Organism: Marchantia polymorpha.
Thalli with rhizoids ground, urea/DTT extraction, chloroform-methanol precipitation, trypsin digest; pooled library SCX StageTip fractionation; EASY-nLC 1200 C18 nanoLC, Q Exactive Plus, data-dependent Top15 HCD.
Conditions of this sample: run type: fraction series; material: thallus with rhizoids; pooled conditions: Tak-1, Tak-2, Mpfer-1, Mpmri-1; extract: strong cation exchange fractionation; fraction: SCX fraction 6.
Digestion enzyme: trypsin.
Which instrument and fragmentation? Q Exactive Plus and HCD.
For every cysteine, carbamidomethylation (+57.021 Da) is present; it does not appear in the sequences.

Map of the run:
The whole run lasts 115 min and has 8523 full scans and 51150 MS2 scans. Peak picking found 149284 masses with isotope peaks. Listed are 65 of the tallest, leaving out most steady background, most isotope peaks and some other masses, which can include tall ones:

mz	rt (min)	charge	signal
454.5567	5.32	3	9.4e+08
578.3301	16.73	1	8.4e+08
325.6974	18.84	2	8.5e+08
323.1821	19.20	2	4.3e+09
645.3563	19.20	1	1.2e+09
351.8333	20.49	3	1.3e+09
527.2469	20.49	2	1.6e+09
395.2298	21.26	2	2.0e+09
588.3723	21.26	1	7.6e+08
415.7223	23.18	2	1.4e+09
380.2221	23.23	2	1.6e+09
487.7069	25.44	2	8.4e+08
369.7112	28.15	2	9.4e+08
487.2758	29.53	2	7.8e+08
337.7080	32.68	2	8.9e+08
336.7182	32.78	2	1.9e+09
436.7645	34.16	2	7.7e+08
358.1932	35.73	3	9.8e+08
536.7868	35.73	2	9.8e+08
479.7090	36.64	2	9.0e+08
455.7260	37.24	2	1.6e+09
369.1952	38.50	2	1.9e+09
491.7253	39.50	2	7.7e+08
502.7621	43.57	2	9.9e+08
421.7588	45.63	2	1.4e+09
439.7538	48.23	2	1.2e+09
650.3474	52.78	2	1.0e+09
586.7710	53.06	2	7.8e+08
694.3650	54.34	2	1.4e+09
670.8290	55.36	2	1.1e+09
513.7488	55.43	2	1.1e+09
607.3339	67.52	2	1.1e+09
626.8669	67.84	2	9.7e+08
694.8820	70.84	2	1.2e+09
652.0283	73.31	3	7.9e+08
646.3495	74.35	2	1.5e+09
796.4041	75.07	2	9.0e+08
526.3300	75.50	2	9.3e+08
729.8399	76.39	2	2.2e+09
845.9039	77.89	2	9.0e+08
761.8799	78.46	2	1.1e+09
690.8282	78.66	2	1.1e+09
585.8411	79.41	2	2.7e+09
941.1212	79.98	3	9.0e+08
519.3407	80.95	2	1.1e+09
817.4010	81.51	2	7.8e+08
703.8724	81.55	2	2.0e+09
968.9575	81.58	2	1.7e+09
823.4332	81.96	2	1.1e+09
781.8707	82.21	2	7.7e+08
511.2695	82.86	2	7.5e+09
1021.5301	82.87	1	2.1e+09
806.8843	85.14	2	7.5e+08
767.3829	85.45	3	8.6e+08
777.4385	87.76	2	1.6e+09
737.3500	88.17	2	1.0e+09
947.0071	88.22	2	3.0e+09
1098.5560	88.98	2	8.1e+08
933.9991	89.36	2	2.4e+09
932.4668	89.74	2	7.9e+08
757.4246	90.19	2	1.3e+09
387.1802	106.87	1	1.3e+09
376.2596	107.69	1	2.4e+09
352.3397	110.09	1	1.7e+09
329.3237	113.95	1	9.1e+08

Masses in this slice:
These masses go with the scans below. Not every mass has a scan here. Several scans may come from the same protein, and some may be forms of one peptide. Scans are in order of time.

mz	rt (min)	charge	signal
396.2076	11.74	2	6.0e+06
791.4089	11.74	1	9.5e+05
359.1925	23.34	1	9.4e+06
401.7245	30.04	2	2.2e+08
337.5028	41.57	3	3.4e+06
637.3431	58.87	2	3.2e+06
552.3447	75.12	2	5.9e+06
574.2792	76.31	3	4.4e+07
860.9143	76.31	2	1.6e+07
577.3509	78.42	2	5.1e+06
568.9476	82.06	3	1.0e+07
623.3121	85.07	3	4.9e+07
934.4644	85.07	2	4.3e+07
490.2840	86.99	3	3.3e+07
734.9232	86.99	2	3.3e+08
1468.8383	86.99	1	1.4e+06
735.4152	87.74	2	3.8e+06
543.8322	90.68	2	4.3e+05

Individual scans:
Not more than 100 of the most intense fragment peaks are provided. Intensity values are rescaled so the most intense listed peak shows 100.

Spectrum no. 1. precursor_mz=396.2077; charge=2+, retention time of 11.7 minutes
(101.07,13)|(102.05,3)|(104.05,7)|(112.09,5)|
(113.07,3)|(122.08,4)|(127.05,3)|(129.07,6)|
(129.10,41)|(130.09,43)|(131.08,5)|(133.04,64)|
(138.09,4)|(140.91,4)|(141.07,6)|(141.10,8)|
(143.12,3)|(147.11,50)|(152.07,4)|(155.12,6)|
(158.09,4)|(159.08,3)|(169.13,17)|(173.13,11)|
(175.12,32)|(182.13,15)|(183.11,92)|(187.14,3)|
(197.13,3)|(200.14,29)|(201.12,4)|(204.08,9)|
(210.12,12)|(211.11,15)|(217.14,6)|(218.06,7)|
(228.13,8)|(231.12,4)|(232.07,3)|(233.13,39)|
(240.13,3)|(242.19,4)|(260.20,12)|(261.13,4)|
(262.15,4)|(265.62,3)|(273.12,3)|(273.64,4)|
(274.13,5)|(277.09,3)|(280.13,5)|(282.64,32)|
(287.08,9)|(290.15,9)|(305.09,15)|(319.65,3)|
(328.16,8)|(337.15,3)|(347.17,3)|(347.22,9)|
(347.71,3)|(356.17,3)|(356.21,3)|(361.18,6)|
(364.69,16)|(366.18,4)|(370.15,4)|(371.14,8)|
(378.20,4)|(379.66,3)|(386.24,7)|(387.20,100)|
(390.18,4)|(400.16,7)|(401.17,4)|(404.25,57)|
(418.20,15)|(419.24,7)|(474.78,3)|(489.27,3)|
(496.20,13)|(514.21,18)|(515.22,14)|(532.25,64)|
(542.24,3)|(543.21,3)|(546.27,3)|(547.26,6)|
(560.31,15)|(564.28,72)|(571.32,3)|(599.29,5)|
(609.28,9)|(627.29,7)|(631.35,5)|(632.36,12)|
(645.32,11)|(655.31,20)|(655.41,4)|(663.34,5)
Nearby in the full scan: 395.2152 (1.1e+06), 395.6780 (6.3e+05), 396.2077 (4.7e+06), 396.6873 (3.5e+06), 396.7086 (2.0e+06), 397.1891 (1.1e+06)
Fragment assignments:
147.11 → y1
260.20 → y2
404.25 → y4
564.28 → y5
282.64 → y5++
228.13 → b2
129.10 → y1-H2O
130.09 → y1-NH3
242.19 → y2-H2O
386.24 → y4-H2O
546.27 → y5-H2O
273.64 → y5-H2O++
274.13 → y5-NH3++
210.12 → b2-H2O
211.11 → b2-NH3
370.15 → b3-H2O
371.14 → b3-NH3
514.21 → b5-H2O
627.29 → b6-H2O
101.07 → a1
200.14 → a2
387.20 → precursor-H2O++
173.13 → int. SL-CO
183.11 → int. SL-H2O
201.12 → int. SL
218.06 → int. CG
287.08 → int. CGS-H2O
305.09 → int. CGS
133.04 → immonium C(cam)
Top candidate: QVCGSLK - 0.99

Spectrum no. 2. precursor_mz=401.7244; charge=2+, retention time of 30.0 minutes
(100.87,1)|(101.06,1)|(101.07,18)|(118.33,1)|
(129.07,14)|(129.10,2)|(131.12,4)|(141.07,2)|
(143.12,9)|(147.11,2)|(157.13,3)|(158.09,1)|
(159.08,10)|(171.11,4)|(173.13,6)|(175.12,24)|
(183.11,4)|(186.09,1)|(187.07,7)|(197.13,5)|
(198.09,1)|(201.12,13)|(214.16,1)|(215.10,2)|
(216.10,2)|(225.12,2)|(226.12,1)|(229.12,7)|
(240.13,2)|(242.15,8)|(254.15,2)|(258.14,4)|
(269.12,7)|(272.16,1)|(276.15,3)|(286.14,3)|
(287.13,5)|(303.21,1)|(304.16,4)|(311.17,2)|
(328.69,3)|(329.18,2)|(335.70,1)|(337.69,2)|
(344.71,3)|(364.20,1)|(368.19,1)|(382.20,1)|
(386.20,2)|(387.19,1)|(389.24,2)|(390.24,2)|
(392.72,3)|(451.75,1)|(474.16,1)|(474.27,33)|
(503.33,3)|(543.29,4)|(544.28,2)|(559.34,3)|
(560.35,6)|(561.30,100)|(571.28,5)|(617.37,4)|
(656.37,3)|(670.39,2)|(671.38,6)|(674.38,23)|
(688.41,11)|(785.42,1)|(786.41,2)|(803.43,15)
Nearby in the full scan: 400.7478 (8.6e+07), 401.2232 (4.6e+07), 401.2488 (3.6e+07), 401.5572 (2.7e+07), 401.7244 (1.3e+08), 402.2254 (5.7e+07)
Fragment assignments:
175.12 → y1
304.16 → y2
474.27 → y4
561.30 → y5
674.38 → y6
337.69 → y6++
129.07 → b2
242.15 → b3
329.18 → b4
158.09 → y1-NH3
287.13 → y2-NH3
386.20 → y3-NH3
543.29 → y5-H2O
544.28 → y5-NH3
656.37 → y6-H2O
328.69 → y6-H2O++
364.20 → y7-H2O++
311.17 → b4-H2O
382.20 → b5-H2O
101.07 → a2
214.16 → a3
392.72 → precursor-H2O++
141.07 → int. SA-H2O
143.12 → int. AV-CO
159.08 → int. SA
171.11 → int. AV
173.13 → int. LS-CO
183.11 → int. LS-H2O
201.12 → int. LS
229.12 → int. VE
240.13 → int. SAV-H2O
254.15 → int. ALS-H2O
258.14 → int. SAV
272.16 → int. ALS
Top candidate: GALSAVER - 0.80

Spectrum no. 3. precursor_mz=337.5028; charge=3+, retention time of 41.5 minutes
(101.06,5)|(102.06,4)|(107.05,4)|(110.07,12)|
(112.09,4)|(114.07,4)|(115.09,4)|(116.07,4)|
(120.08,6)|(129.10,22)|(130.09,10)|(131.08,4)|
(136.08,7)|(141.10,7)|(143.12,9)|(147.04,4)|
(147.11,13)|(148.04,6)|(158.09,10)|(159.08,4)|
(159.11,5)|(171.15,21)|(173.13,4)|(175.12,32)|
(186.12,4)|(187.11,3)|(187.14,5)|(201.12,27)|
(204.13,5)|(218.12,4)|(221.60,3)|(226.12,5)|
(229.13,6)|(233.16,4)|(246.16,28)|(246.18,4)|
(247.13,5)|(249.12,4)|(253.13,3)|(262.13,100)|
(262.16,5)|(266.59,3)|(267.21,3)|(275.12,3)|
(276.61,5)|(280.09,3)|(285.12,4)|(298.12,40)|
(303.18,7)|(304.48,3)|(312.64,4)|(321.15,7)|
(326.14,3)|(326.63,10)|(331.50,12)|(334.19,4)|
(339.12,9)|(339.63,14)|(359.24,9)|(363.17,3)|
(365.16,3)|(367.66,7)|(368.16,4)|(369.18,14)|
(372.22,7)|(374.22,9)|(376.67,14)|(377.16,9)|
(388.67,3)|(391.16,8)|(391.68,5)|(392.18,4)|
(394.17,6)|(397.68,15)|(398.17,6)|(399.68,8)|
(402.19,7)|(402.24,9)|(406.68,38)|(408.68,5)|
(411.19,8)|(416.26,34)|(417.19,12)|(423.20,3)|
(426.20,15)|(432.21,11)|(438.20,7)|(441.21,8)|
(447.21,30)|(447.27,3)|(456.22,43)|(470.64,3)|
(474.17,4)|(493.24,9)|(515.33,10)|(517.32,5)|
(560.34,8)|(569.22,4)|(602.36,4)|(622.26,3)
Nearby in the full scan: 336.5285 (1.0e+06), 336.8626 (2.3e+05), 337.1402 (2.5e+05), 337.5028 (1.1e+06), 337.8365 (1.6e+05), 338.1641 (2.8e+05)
Fragment assignments:
175.12 → y1
246.16 → y2
359.24 → y3
416.26 → y4
285.12 → y5++
363.17 → y7++
406.68 → y8++
456.22 → y9++
304.48 → y9+++
158.09 → y1-NH3
229.13 → y2-NH3
276.61 → y5-NH3++
397.68 → y8-H2O++
447.21 → y9-H2O++
171.15 → a2
331.50 → precursor-H2O+++
112.09 → immonium R-NH3
Top candidate: VVSVGDGIAR with a calcium ion in place of two protons (+37.947 Da) (unlocalised) - 0.90

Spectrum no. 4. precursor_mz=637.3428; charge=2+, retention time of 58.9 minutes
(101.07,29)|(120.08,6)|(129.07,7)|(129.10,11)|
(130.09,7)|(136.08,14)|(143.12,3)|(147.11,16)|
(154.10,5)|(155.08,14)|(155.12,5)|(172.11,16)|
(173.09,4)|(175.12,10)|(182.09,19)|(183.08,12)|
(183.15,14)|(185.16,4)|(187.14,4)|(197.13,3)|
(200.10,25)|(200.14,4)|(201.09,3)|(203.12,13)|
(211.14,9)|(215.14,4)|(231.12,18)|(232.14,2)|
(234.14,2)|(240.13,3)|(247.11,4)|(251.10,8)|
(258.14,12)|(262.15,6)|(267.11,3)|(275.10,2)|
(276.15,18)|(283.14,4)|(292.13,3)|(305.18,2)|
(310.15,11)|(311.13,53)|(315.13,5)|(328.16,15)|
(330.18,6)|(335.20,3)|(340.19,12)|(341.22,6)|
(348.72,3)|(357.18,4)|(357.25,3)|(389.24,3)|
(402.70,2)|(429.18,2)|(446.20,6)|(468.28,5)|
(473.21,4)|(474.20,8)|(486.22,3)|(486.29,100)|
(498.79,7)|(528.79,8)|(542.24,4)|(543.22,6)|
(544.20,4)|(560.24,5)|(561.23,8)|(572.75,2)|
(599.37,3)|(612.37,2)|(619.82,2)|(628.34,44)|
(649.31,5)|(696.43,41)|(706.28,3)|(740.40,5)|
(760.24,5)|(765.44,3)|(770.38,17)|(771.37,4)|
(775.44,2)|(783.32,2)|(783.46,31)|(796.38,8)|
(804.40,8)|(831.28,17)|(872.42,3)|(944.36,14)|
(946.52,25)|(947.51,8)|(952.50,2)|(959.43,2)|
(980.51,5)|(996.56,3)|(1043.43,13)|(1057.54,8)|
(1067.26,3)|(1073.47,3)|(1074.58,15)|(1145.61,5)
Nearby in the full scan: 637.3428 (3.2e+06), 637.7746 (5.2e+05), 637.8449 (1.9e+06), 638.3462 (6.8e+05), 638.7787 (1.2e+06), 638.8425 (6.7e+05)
Fragment assignments:
147.11 → y1
276.15 → y2
389.24 → y3
486.29 → y4
599.37 → y5
696.43 → y6
348.72 → y6++
783.46 → y7
946.52 → y8
1074.58 → y9
1145.61 → y10
200.10 → b2
328.16 → b3
129.10 → y1-H2O
130.09 → y1-NH3
258.14 → y2-H2O
468.28 → y4-H2O
765.44 → y7-H2O
528.79 → y9-H2O++
182.09 → b2-H2O
183.08 → b2-NH3
310.15 → b3-H2O
311.13 → b3-NH3
473.21 → b4-H2O
474.20 → b4-NH3
560.24 → b5-H2O
561.23 → b5-NH3
770.38 → b7-H2O
980.51 → b9-H2O
101.07 → a1
172.11 → a2
628.34 → precursor-H2O++
183.15 → int. PI-CO
211.14 → int. PI
251.10 → int. YS
292.13 → int. QY
340.19 → int. PIE
136.08 → immonium Y
Top candidate: QAQYSPIPIEK - 0.99

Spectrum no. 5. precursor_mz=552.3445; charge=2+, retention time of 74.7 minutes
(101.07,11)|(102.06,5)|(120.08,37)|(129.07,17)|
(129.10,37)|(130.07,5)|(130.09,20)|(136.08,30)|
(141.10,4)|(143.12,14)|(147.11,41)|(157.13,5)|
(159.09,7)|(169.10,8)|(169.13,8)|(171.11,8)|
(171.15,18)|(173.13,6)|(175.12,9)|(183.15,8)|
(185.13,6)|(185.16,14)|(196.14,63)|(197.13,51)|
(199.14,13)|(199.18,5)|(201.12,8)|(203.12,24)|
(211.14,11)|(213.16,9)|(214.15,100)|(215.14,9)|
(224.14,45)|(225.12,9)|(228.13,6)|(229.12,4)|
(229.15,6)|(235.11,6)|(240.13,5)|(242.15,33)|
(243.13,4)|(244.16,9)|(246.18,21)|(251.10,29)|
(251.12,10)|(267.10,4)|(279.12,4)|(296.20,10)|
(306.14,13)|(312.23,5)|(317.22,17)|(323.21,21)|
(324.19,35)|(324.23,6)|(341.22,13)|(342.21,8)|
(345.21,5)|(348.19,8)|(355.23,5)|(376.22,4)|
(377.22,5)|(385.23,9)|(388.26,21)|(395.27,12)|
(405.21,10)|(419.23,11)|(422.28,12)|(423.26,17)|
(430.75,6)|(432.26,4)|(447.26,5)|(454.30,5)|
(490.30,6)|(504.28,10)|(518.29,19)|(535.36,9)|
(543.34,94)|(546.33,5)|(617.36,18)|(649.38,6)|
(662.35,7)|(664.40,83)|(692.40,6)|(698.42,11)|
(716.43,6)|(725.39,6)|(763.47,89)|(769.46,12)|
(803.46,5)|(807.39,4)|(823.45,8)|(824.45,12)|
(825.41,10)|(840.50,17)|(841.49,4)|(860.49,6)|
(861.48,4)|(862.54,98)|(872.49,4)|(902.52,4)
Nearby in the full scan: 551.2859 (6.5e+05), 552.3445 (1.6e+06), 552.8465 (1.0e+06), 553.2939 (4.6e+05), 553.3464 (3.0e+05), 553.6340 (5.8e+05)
Fragment assignments:
147.11 → y1
246.18 → y2
317.22 → y3
388.26 → y4
664.40 → y6
763.47 → y7
862.54 → y8
242.15 → b2
341.22 → b3
716.43 → b6
129.10 → y1-H2O
130.09 → y1-NH3
229.15 → y2-NH3
224.14 → b2-H2O
225.12 → b2-NH3
323.21 → b3-H2O
324.19 → b3-NH3
422.28 → b4-H2O
423.26 → b4-NH3
535.36 → b5-H2O
698.42 → b6-H2O
769.46 → b7-H2O
840.50 → b8-H2O
101.07 → a1
214.15 → a2
543.34 → precursor-H2O++
143.12 → int. AV-CO
171.11 → int. AV
171.15 → int. VV-CO
185.16 → int. IV-CO
199.14 → int. VV
213.16 → int. IV
235.11 → int. YA
306.14 → int. YAA
312.23 → int. IVV
348.19 → int. IYA
376.22 → int. VIY
405.21 → int. YAAV
419.23 → int. IYAA
447.26 → int. VIYA
136.08 → immonium Y
Top candidate: QIVVIYAAVK - 0.99

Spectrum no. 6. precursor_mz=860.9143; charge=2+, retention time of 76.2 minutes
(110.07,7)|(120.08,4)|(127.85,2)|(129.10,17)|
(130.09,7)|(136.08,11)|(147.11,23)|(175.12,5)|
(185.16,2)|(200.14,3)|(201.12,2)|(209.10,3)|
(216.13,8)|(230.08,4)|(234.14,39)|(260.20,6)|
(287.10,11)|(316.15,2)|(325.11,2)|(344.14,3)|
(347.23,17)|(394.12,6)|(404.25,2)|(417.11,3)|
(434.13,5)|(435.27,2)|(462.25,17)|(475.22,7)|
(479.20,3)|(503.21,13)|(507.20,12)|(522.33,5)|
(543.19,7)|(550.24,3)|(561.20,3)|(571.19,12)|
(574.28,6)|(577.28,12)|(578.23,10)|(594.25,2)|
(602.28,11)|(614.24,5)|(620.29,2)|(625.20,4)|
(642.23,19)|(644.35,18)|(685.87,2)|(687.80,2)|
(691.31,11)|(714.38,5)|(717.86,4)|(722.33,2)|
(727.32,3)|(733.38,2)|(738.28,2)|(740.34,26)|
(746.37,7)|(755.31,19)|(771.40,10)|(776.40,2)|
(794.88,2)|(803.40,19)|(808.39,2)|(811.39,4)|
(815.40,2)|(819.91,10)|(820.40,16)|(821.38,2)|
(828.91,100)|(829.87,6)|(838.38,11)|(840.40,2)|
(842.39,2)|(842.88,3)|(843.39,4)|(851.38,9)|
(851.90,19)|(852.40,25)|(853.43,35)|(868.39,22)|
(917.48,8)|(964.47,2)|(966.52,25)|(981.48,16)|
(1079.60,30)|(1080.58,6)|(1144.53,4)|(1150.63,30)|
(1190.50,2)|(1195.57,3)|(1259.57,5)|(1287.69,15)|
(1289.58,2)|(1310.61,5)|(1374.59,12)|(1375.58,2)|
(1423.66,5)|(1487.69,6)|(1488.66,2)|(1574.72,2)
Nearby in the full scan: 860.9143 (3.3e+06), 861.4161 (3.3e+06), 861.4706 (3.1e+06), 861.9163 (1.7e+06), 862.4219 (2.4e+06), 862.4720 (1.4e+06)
Fragment assignments:
147.11 → y1
234.14 → y2
347.23 → y3
462.25 → y4
577.28 → y5
740.34 → y6
853.43 → y7
966.52 → y8
1079.60 → y9
1150.63 → y10
1287.69 → y11
644.35 → y11++
717.86 → y12++
746.37 → y13++
803.40 → y14++
230.08 → b2
287.10 → b3
434.13 → b4
571.19 → b5
642.23 → b6
755.31 → b7
868.39 → b8
981.48 → b9
1144.53 → b10
1259.57 → b11
1374.59 → b12
687.80 → b12++
1487.69 → b13
1574.72 → b14
129.10 → y1-H2O
130.09 → y1-NH3
216.13 → y2-H2O
722.33 → y6-H2O
685.87 → y12-CH4SO++
714.38 → y13-CH4SO++
771.40 → y14-CH4SO++
794.88 → y14-NH3++
417.11 → b4-NH3
578.23 → b6-CH4SO
625.20 → b6-NH3
691.31 → b7-CH4SO
738.28 → b7-NH3
851.38 → b8-NH3
917.48 → b9-CH4SO
1195.57 → b11-CH4SO
543.19 → a5
614.24 → a6
727.32 → a7
840.40 → a8
828.91 → precursor-CH4SO++
851.90 → precursor-H2O++
852.40 → precursor-NH3++
201.12 → int. LS
209.10 → int. HA
316.15 → int. DLS
344.14 → int. DDL
394.12 → int. YDD
435.27 → int. HALI
110.07 → immonium H
136.08 → immonium Y
Top candidate: DNGM[+15.9949]HALIIYDDLSK - 0.99

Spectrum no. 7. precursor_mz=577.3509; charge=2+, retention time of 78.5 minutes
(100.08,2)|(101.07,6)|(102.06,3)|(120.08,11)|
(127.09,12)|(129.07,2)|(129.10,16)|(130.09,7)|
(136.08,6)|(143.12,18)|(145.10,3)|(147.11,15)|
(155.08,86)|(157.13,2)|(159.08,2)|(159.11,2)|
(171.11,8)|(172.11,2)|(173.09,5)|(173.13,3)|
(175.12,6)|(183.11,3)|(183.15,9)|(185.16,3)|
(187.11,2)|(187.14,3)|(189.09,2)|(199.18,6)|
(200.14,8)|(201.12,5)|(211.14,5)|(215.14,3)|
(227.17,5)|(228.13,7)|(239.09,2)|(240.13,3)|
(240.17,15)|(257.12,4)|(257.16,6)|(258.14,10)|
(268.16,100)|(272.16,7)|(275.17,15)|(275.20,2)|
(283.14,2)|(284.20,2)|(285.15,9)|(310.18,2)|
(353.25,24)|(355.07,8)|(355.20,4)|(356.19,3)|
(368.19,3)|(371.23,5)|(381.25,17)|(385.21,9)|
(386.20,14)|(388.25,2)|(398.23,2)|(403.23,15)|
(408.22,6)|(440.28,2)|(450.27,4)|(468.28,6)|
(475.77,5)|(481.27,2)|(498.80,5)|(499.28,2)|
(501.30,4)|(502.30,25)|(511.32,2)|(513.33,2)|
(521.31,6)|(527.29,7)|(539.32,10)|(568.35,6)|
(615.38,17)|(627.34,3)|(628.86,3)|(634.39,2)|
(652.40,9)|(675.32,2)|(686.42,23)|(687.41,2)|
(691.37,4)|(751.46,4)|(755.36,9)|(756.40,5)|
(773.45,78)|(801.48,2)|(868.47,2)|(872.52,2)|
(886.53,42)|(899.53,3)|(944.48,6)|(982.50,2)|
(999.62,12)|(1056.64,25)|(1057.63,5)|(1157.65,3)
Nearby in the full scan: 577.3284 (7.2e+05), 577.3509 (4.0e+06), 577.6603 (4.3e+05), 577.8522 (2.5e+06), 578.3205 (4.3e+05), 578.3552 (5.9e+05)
Fragment assignments:
147.11 → y1
275.17 → y2
403.23 → y3
502.30 → y4
615.38 → y5
686.42 → y6
773.45 → y7
886.53 → y8
999.62 → y9
1056.64 → y10
155.08 → b2
268.16 → b3
381.25 → b4
468.28 → b5
539.32 → b6
652.40 → b7
751.46 → b8
129.10 → y1-H2O
130.09 → y1-NH3
257.16 → y2-H2O
258.14 → y2-NH3
386.20 → y3-NH3
450.27 → b5-H2O
521.31 → b6-H2O
634.39 → b7-H2O
127.09 → a2
240.17 → a3
353.25 → a4
511.32 → a6
568.35 → precursor-H2O++
143.12 → int. GL-CO
159.08 → int. SA
171.11 → int. GL
173.13 → int. LS-CO
183.11 → int. LS-H2O
199.18 → int. LL-CO
200.14 → int. VQ-CO
201.12 → int. LS
227.17 → int. LL
228.13 → int. VQ
257.12 → int. QQ
272.16 → int. LSA
284.20 → int. GLL
356.19 → int. VQQ
371.23 → int. GLLS
101.07 → immonium Q
Top candidate: PGLLSAIVQQK - 0.99

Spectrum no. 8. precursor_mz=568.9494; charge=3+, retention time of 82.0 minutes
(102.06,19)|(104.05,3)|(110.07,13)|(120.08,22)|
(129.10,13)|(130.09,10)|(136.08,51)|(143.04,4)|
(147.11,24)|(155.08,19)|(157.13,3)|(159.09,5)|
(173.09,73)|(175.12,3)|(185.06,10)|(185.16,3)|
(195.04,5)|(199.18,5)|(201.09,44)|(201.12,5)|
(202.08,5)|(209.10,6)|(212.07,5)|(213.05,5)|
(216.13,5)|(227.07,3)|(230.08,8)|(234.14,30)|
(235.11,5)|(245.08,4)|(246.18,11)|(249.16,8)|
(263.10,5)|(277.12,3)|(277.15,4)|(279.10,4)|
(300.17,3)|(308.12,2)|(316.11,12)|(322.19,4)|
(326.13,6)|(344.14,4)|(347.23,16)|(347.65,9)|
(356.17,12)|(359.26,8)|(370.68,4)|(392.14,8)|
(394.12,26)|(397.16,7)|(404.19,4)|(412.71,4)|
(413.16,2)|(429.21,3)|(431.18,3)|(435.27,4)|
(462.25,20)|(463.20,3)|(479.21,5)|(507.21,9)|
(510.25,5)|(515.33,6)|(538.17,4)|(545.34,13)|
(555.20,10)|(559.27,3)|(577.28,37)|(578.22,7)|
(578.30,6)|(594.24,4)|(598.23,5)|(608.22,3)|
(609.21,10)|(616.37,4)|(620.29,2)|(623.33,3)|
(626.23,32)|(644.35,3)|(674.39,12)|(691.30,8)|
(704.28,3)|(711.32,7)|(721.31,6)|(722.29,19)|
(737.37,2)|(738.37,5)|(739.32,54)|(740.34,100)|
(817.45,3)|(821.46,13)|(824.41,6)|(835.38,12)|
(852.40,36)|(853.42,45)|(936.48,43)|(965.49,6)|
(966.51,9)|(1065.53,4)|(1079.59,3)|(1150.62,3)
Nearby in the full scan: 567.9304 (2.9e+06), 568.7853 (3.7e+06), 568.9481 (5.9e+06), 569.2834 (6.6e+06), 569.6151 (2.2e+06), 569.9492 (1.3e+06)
Compared with scan 6, this peptide measures about 15.99 Da lighter. Shared peaks include scan 6's y4, y5, y6, y7, y8, y9, y10 and y11++. Shifted by that mass: scan 6's b5 to 555.20, b6 to 626.23, b7 to 739.32, b8 to 852.40, b9 to 965.49.
Fragment assignments:
147.11 → y1
234.14 → y2
347.23 → y3
462.25 → y4
577.28 → y5
740.34 → y6
370.68 → y6++
853.42 → y7
966.51 → y8
1079.59 → y9
1150.62 → y10
644.35 → y11++
230.08 → b2
555.20 → b5
626.23 → b6
739.32 → b7
852.40 → b8
965.49 → b9
129.10 → y1-H2O
130.09 → y1-NH3
216.13 → y2-H2O
559.27 → y5-H2O
212.07 → b2-H2O
213.05 → b2-NH3
538.17 → b5-NH3
608.22 → b6-H2O
609.21 → b6-NH3
721.31 → b7-H2O
722.29 → b7-NH3
835.38 → b8-NH3
202.08 → a2
711.32 → a7
824.41 → a8
201.12 → int. LS
209.10 → int. HA
249.16 → int. IY-CO
277.15 → int. IY
279.10 → int. YD
322.19 → int. HAL
326.13 → int. GMH
344.14 → int. DDL
394.12 → int. YDD
397.16 → int. GMHA
431.18 → int. DDLS
435.27 → int. HALI
507.21 → int. IYDD
104.05 → immonium M
110.07 → immonium H
136.08 → immonium Y
Top candidate: DNGMHALIIYDDLSK - 0.99

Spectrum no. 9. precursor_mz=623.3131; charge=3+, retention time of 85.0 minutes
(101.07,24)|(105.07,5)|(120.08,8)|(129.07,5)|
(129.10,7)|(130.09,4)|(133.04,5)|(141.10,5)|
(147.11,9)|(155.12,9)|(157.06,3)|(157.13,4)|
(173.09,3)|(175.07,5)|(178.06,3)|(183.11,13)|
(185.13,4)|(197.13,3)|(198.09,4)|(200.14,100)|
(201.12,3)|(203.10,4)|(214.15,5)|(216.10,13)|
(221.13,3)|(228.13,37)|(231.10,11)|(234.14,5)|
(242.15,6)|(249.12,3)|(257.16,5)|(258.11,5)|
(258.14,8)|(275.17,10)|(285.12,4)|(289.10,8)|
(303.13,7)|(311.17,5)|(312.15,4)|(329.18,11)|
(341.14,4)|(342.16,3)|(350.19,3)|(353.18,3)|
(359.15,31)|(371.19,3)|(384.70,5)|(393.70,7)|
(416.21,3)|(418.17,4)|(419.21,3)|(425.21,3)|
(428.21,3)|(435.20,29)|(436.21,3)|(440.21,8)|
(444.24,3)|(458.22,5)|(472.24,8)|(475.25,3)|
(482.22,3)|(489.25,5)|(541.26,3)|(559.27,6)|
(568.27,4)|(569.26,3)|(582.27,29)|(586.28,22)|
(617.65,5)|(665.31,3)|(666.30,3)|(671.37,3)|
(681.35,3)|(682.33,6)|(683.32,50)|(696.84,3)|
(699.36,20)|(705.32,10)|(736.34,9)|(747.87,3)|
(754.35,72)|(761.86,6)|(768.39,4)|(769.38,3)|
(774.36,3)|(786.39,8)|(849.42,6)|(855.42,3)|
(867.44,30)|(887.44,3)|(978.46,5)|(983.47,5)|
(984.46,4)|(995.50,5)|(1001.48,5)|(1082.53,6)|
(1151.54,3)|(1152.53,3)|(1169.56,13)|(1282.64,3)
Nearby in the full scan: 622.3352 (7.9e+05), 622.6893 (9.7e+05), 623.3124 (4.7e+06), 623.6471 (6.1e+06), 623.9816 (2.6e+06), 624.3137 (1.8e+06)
Fragment assignments:
147.11 → y1
275.17 → y2
435.20 → y3
582.27 → y4
683.32 → y5
342.16 → y5++
754.35 → y6
867.44 → y7
995.50 → y8
1082.53 → y9
1169.56 → y10
1282.64 → y11
228.13 → b2
329.18 → b3
458.22 → b4
586.28 → b5
699.36 → b6
786.39 → b7
1001.48 → b9
129.10 → y1-H2O
130.09 → y1-NH3
257.16 → y2-H2O
258.14 → y2-NH3
418.17 → y3-NH3
665.31 → y5-H2O
736.34 → y6-H2O
849.42 → y7-H2O
425.21 → y7-H2O++
978.46 → y8-NH3
489.25 → y8-H2O++
1151.54 → y10-H2O
1152.53 → y10-NH3
761.86 → y13-NH3++
311.17 → b3-H2O
312.15 → b3-NH3
440.21 → b4-H2O
568.27 → b5-H2O
569.26 → b5-NH3
681.35 → b6-H2O
682.33 → b6-NH3
768.39 → b7-H2O
769.38 → b7-NH3
855.42 → b8-H2O
983.47 → b9-H2O
984.46 → b9-NH3
200.14 → a2
671.37 → a6
157.06 → int. SS-H2O
157.13 → int. LA-CO
173.09 → int. AT
175.07 → int. SS
183.11 → int. IS-H2O
185.13 → int. LA
198.09 → int. SQ-H2O
201.12 → int. IS
203.10 → int. TE-CO
214.15 → int. QI-CO
216.10 → int. SQ
221.13 → int. TF-CO
231.10 → int. TE
242.15 → int. QI
249.12 → int. TF
258.11 → int. EQ
285.12 → int. SSQ-H2O
289.10 → int. CQ
303.13 → int. SSQ
341.14 → int. TEQ-H2O
353.18 → int. EQI-H2O
359.15 → int. TEQ
371.19 → int. EQI
416.21 → int. QISS
472.24 → int. ITEQ
101.07 → immonium Q
120.08 → immonium F
133.04 → immonium C(cam)
Top candidate: NITEQISSQLATFCQK - 0.99

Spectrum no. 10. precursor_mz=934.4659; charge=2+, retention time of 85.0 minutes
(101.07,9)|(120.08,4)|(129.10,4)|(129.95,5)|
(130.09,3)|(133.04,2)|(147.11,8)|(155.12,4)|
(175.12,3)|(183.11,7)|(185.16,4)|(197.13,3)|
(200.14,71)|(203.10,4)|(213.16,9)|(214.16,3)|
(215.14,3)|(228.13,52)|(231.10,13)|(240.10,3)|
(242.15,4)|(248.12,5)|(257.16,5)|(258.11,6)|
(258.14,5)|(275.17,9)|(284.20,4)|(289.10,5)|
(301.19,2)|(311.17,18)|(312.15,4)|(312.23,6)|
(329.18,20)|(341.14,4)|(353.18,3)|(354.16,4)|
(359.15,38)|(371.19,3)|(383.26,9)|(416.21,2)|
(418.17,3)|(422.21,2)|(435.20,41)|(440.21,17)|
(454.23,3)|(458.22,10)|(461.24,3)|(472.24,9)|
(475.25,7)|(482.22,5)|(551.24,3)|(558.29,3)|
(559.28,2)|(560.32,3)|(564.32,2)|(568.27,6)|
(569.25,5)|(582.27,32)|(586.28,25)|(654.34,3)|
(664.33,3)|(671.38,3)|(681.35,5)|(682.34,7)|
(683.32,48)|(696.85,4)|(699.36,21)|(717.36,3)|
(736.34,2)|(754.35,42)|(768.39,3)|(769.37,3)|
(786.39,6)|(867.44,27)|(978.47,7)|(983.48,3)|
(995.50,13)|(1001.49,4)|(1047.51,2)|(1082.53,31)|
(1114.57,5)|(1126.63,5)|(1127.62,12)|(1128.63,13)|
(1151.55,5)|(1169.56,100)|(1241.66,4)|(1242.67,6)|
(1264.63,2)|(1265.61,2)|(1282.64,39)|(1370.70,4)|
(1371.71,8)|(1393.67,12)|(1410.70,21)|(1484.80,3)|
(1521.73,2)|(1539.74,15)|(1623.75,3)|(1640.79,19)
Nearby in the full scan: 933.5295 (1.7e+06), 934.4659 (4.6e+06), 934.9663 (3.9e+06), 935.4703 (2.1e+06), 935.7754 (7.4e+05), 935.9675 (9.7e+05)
The same neutral mass as scan 9, in a different charge state and at about the same time. Shared peaks include scan 9's y4, y5, y6, y7, y8, y9, y10 and y11.
Fragment assignments:
147.11 → y1
275.17 → y2
435.20 → y3
582.27 → y4
683.32 → y5
754.35 → y6
867.44 → y7
995.50 → y8
1082.53 → y9
1169.56 → y10
1282.64 → y11
1410.70 → y12
1539.74 → y13
1640.79 → y14
228.13 → b2
329.18 → b3
458.22 → b4
586.28 → b5
699.36 → b6
1001.49 → b9
1114.57 → b10
129.10 → y1-H2O
130.09 → y1-NH3
257.16 → y2-H2O
258.14 → y2-NH3
418.17 → y3-NH3
736.34 → y6-H2O
978.47 → y8-NH3
1151.55 → y10-H2O
1264.63 → y11-H2O
1265.61 → y11-NH3
1393.67 → y12-NH3
696.85 → y12-H2O++
1521.73 → y13-H2O
1623.75 → y14-NH3
311.17 → b3-H2O
312.15 → b3-NH3
440.21 → b4-H2O
568.27 → b5-H2O
569.25 → b5-NH3
681.35 → b6-H2O
682.34 → b6-NH3
768.39 → b7-H2O
769.37 → b7-NH3
983.48 → b9-H2O
200.14 → a2
301.19 → a3
558.29 → a5
197.13 → int. IT-H2O
203.10 → int. TE-CO
214.16 → int. QI-CO
215.14 → int. IT
231.10 → int. TE
240.10 → int. EQ-H2O
242.15 → int. QI
258.11 → int. EQ
289.10 → int. CQ
341.14 → int. TEQ-H2O
353.18 → int. EQI-H2O
359.15 → int. TEQ
371.19 → int. EQI
416.21 → int. QISS
472.24 → int. ITEQ
101.07 → immonium Q
120.08 → immonium F
133.04 → immonium C(cam)
Top candidate: NITEQISSQLATFCQK - 0.99

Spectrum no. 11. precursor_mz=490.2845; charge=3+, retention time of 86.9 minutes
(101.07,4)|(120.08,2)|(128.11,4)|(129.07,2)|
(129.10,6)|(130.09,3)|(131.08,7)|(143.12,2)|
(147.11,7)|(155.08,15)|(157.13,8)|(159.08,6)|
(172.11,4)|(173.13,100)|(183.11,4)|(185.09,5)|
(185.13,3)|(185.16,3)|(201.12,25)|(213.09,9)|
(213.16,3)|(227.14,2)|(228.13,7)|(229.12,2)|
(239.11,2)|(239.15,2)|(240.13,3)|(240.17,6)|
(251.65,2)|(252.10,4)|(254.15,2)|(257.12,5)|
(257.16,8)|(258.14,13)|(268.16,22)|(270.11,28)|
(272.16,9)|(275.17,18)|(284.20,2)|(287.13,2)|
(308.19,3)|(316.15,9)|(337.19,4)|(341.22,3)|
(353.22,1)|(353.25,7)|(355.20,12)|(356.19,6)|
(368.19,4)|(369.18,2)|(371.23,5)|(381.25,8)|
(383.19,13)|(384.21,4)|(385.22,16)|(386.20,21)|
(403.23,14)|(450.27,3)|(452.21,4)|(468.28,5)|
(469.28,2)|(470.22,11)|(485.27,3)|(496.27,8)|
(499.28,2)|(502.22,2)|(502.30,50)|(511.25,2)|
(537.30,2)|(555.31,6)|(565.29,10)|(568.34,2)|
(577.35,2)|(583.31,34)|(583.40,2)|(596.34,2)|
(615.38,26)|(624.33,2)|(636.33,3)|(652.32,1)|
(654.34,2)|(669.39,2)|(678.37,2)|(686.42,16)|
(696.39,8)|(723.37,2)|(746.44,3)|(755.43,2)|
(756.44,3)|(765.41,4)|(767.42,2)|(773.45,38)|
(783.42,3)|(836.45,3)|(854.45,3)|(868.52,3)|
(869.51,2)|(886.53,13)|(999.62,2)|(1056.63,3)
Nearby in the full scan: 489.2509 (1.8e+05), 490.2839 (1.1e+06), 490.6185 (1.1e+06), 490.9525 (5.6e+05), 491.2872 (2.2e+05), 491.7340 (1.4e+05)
Relative to scan 7, this peptide measures about 315.14 Da heavier. Shared peaks include scan 7's y3, y4, y5, y6, y7, y8, y9 and y10. Shifted by that mass: scan 7's b2 to 470.22 (b5 here), b3 to 583.31 (b6 here), b4 to 696.39 (b7 here), b5 to 783.42 (b8 here), b6 to 854.45 (b9 here).
Fragment assignments:
147.11 → y1
275.17 → y2
403.23 → y3
502.30 → y4
251.65 → y4++
615.38 → y5
308.19 → y5++
686.42 → y6
773.45 → y7
886.53 → y8
999.62 → y9
1056.63 → y10
577.35 → y11++
201.12 → b2
316.15 → b3
470.22 → b5
583.31 → b6
696.39 → b7
783.42 → b8
854.45 → b9
129.10 → y1-H2O
130.09 → y1-NH3
257.16 → y2-H2O
258.14 → y2-NH3
385.22 → y3-H2O
386.20 → y3-NH3
485.27 → y4-NH3
669.39 → y6-NH3
755.43 → y7-H2O
868.52 → y8-H2O
869.51 → y8-NH3
568.34 → y11-H2O++
183.11 → b2-H2O
452.21 → b5-H2O
565.29 → b6-H2O
678.37 → b7-H2O
765.41 → b8-H2O
836.45 → b9-H2O
173.13 → a2
555.31 → a6
131.08 → int. SA-CO
155.08 → int. PG
157.13 → int. AI-CO
159.08 → int. SA
185.09 → int. DP-CO
185.13 → int. AI
185.16 → int. IV-CO
213.09 → int. DP
213.16 → int. IV
228.13 → int. VQ
229.12 → int. ID
254.15 → int. LSA-H2O
257.12 → int. QQ
268.16 → int. PGL
270.11 → int. DPG
272.16 → int. LSA
284.20 → int. GLL
341.22 → int. IVQ
356.19 → int. VQQ
371.23 → int. GLLS
381.25 → int. PGLL
383.19 → int. IDPG
101.07 → immonium Q
Top candidate: SIDPGLLSAIVQQK - 0.99

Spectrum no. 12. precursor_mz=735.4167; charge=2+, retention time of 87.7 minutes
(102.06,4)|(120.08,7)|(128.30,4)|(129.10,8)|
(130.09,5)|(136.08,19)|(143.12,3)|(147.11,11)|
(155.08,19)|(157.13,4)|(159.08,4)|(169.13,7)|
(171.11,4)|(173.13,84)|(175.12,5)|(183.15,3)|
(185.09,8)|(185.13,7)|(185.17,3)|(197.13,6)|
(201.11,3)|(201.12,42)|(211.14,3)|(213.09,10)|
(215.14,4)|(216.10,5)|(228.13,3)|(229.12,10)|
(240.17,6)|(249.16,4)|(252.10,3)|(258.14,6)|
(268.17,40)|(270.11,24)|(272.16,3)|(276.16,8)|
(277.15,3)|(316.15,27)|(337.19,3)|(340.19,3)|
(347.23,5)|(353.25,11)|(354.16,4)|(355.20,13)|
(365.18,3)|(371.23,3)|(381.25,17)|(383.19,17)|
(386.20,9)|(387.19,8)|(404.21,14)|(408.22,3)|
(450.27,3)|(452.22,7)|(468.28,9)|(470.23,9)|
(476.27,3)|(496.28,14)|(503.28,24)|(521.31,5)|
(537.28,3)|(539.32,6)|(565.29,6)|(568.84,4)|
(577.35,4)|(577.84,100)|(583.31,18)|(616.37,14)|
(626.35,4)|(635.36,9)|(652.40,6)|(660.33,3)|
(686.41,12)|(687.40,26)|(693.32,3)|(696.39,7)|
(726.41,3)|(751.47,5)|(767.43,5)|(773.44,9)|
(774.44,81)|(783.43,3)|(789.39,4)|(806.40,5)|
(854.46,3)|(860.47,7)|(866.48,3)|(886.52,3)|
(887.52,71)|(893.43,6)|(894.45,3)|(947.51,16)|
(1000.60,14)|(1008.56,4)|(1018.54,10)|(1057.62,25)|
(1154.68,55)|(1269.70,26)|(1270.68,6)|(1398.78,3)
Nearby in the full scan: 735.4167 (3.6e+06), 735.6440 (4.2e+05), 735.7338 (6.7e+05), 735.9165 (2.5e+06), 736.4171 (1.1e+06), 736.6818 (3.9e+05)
Compared with scan 11, this peptide measures about 0.99 Da heavier. The peaks in common include that scan's b2, b3, b5, b6, b7, b8, b9 and y1. Moved by the same mass: scan 11's y2 to 276.16, y3 to 404.21, y4 to 503.28, y5 to 616.37, y6 to 687.40.
Fragment assignments:
147.11 → y1
276.16 → y2
404.21 → y3
503.28 → y4
616.37 → y5
687.40 → y6
774.44 → y7
887.52 → y8
1000.60 → y9
1057.62 → y10
1154.68 → y11
577.84 → y11++
1269.70 → y12
635.36 → y12++
201.12 → b2
316.15 → b3
470.23 → b5
583.31 → b6
696.39 → b7
783.43 → b8
854.46 → b9
129.10 → y1-H2O
130.09 → y1-NH3
258.14 → y2-H2O
386.20 → y3-H2O
387.19 → y3-NH3
568.84 → y11-H2O++
626.35 → y12-H2O++
565.29 → b6-H2O
173.13 → a2
726.41 → precursor-H2O++
143.12 → int. GL-CO
155.08 → int. PG
157.13 → int. AI-CO
159.08 → int. SA
171.11 → int. GL
185.09 → int. DP-CO
185.13 → int. AI
213.09 → int. DP
228.13 → int. VQ
229.12 → int. ID
268.17 → int. PGL
270.11 → int. DPG
272.16 → int. LSA
371.23 → int. GLLS
381.25 → int. PGLL
383.19 → int. IDPG
468.28 → int. PGLLS
539.32 → int. PGLLSA
Top candidate: SIDPGLLSAIVQQ[+0.9840]K - 0.98

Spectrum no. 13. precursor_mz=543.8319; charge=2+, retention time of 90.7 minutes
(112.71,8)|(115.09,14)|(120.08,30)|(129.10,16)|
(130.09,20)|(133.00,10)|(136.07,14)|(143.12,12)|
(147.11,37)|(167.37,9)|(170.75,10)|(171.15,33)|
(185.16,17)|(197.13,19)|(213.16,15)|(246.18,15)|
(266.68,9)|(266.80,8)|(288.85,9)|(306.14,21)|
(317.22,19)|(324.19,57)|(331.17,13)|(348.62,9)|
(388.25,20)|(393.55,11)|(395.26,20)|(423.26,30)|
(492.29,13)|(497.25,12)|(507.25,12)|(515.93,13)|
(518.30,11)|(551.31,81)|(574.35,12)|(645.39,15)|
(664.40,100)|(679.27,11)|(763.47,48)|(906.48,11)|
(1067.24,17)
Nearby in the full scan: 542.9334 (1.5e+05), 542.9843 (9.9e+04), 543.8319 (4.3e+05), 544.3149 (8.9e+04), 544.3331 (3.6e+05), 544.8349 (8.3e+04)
Against scan 5, the neutral mass is about 17.03 Da lighter. Recurring here: scan 5's y1, y2, y3, y4, y6 and y7. Moved by the same mass: that scan's b3 to 324.19.
Fragment assignments:
147.11 → y1
246.18 → y2
317.22 → y3
388.25 → y4
551.31 → y5
664.40 → y6
763.47 → y7
324.19 → b3
423.26 → b4
129.10 → y1-H2O
130.09 → y1-NH3
197.13 → a2
395.26 → a4
185.16 → int. IV-CO
213.16 → int. IV
306.14 → int. YAA
136.07 → immonium Y
Top candidate: [-17.0265]-QIVVIYAAVK - 0.99

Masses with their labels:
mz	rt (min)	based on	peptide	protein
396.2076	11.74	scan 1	QVCGSLK	ATPA
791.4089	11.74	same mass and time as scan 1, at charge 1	QVCGSLK	ATPA
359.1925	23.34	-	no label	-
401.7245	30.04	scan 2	GALSAVER (uncertain)	ATPA, if the peptide is right
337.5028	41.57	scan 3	VVSVGDGIAR + a calcium ion in place of two protons (+37.947 Da) (site open)	ATPA
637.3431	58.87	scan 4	QAQYSPIPIEK	ATPA
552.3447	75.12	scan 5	QIVVIYAAVK	ATPA
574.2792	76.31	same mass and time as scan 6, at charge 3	DNGM[+15.9949]HALIIYDDLSK	ATPA
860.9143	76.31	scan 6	DNGM[+15.9949]HALIIYDDLSK	ATPA
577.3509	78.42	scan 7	PGLLSAIVQQK	ATPA
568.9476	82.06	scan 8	DNGMHALIIYDDLSK	ATPA
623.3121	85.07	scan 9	NITEQISSQLATFCQK	ATPA
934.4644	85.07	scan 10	NITEQISSQLATFCQK	ATPA
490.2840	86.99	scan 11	SIDPGLLSAIVQQK	ATPA
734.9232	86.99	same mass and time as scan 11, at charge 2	SIDPGLLSAIVQQK	ATPA
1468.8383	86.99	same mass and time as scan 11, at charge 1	SIDPGLLSAIVQQK	ATPA
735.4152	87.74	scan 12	SIDPGLLSAIVQQ[+0.9840]K	ATPA
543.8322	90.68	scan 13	[-17.0265]-QIVVIYAAVK	ATPA

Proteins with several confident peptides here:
- Scans 1, 3, 4, 5, 6, 7, 8, 9, 10, 11, 12 and 13: 8 peptides of ATP synthase subunit alpha, mitochondrial (ATPA, P26854). These scans cover residues 32-41, 261-275, 387-393, 432-452 and 473-502 of its 513 residues. Scan 2 may belong here too.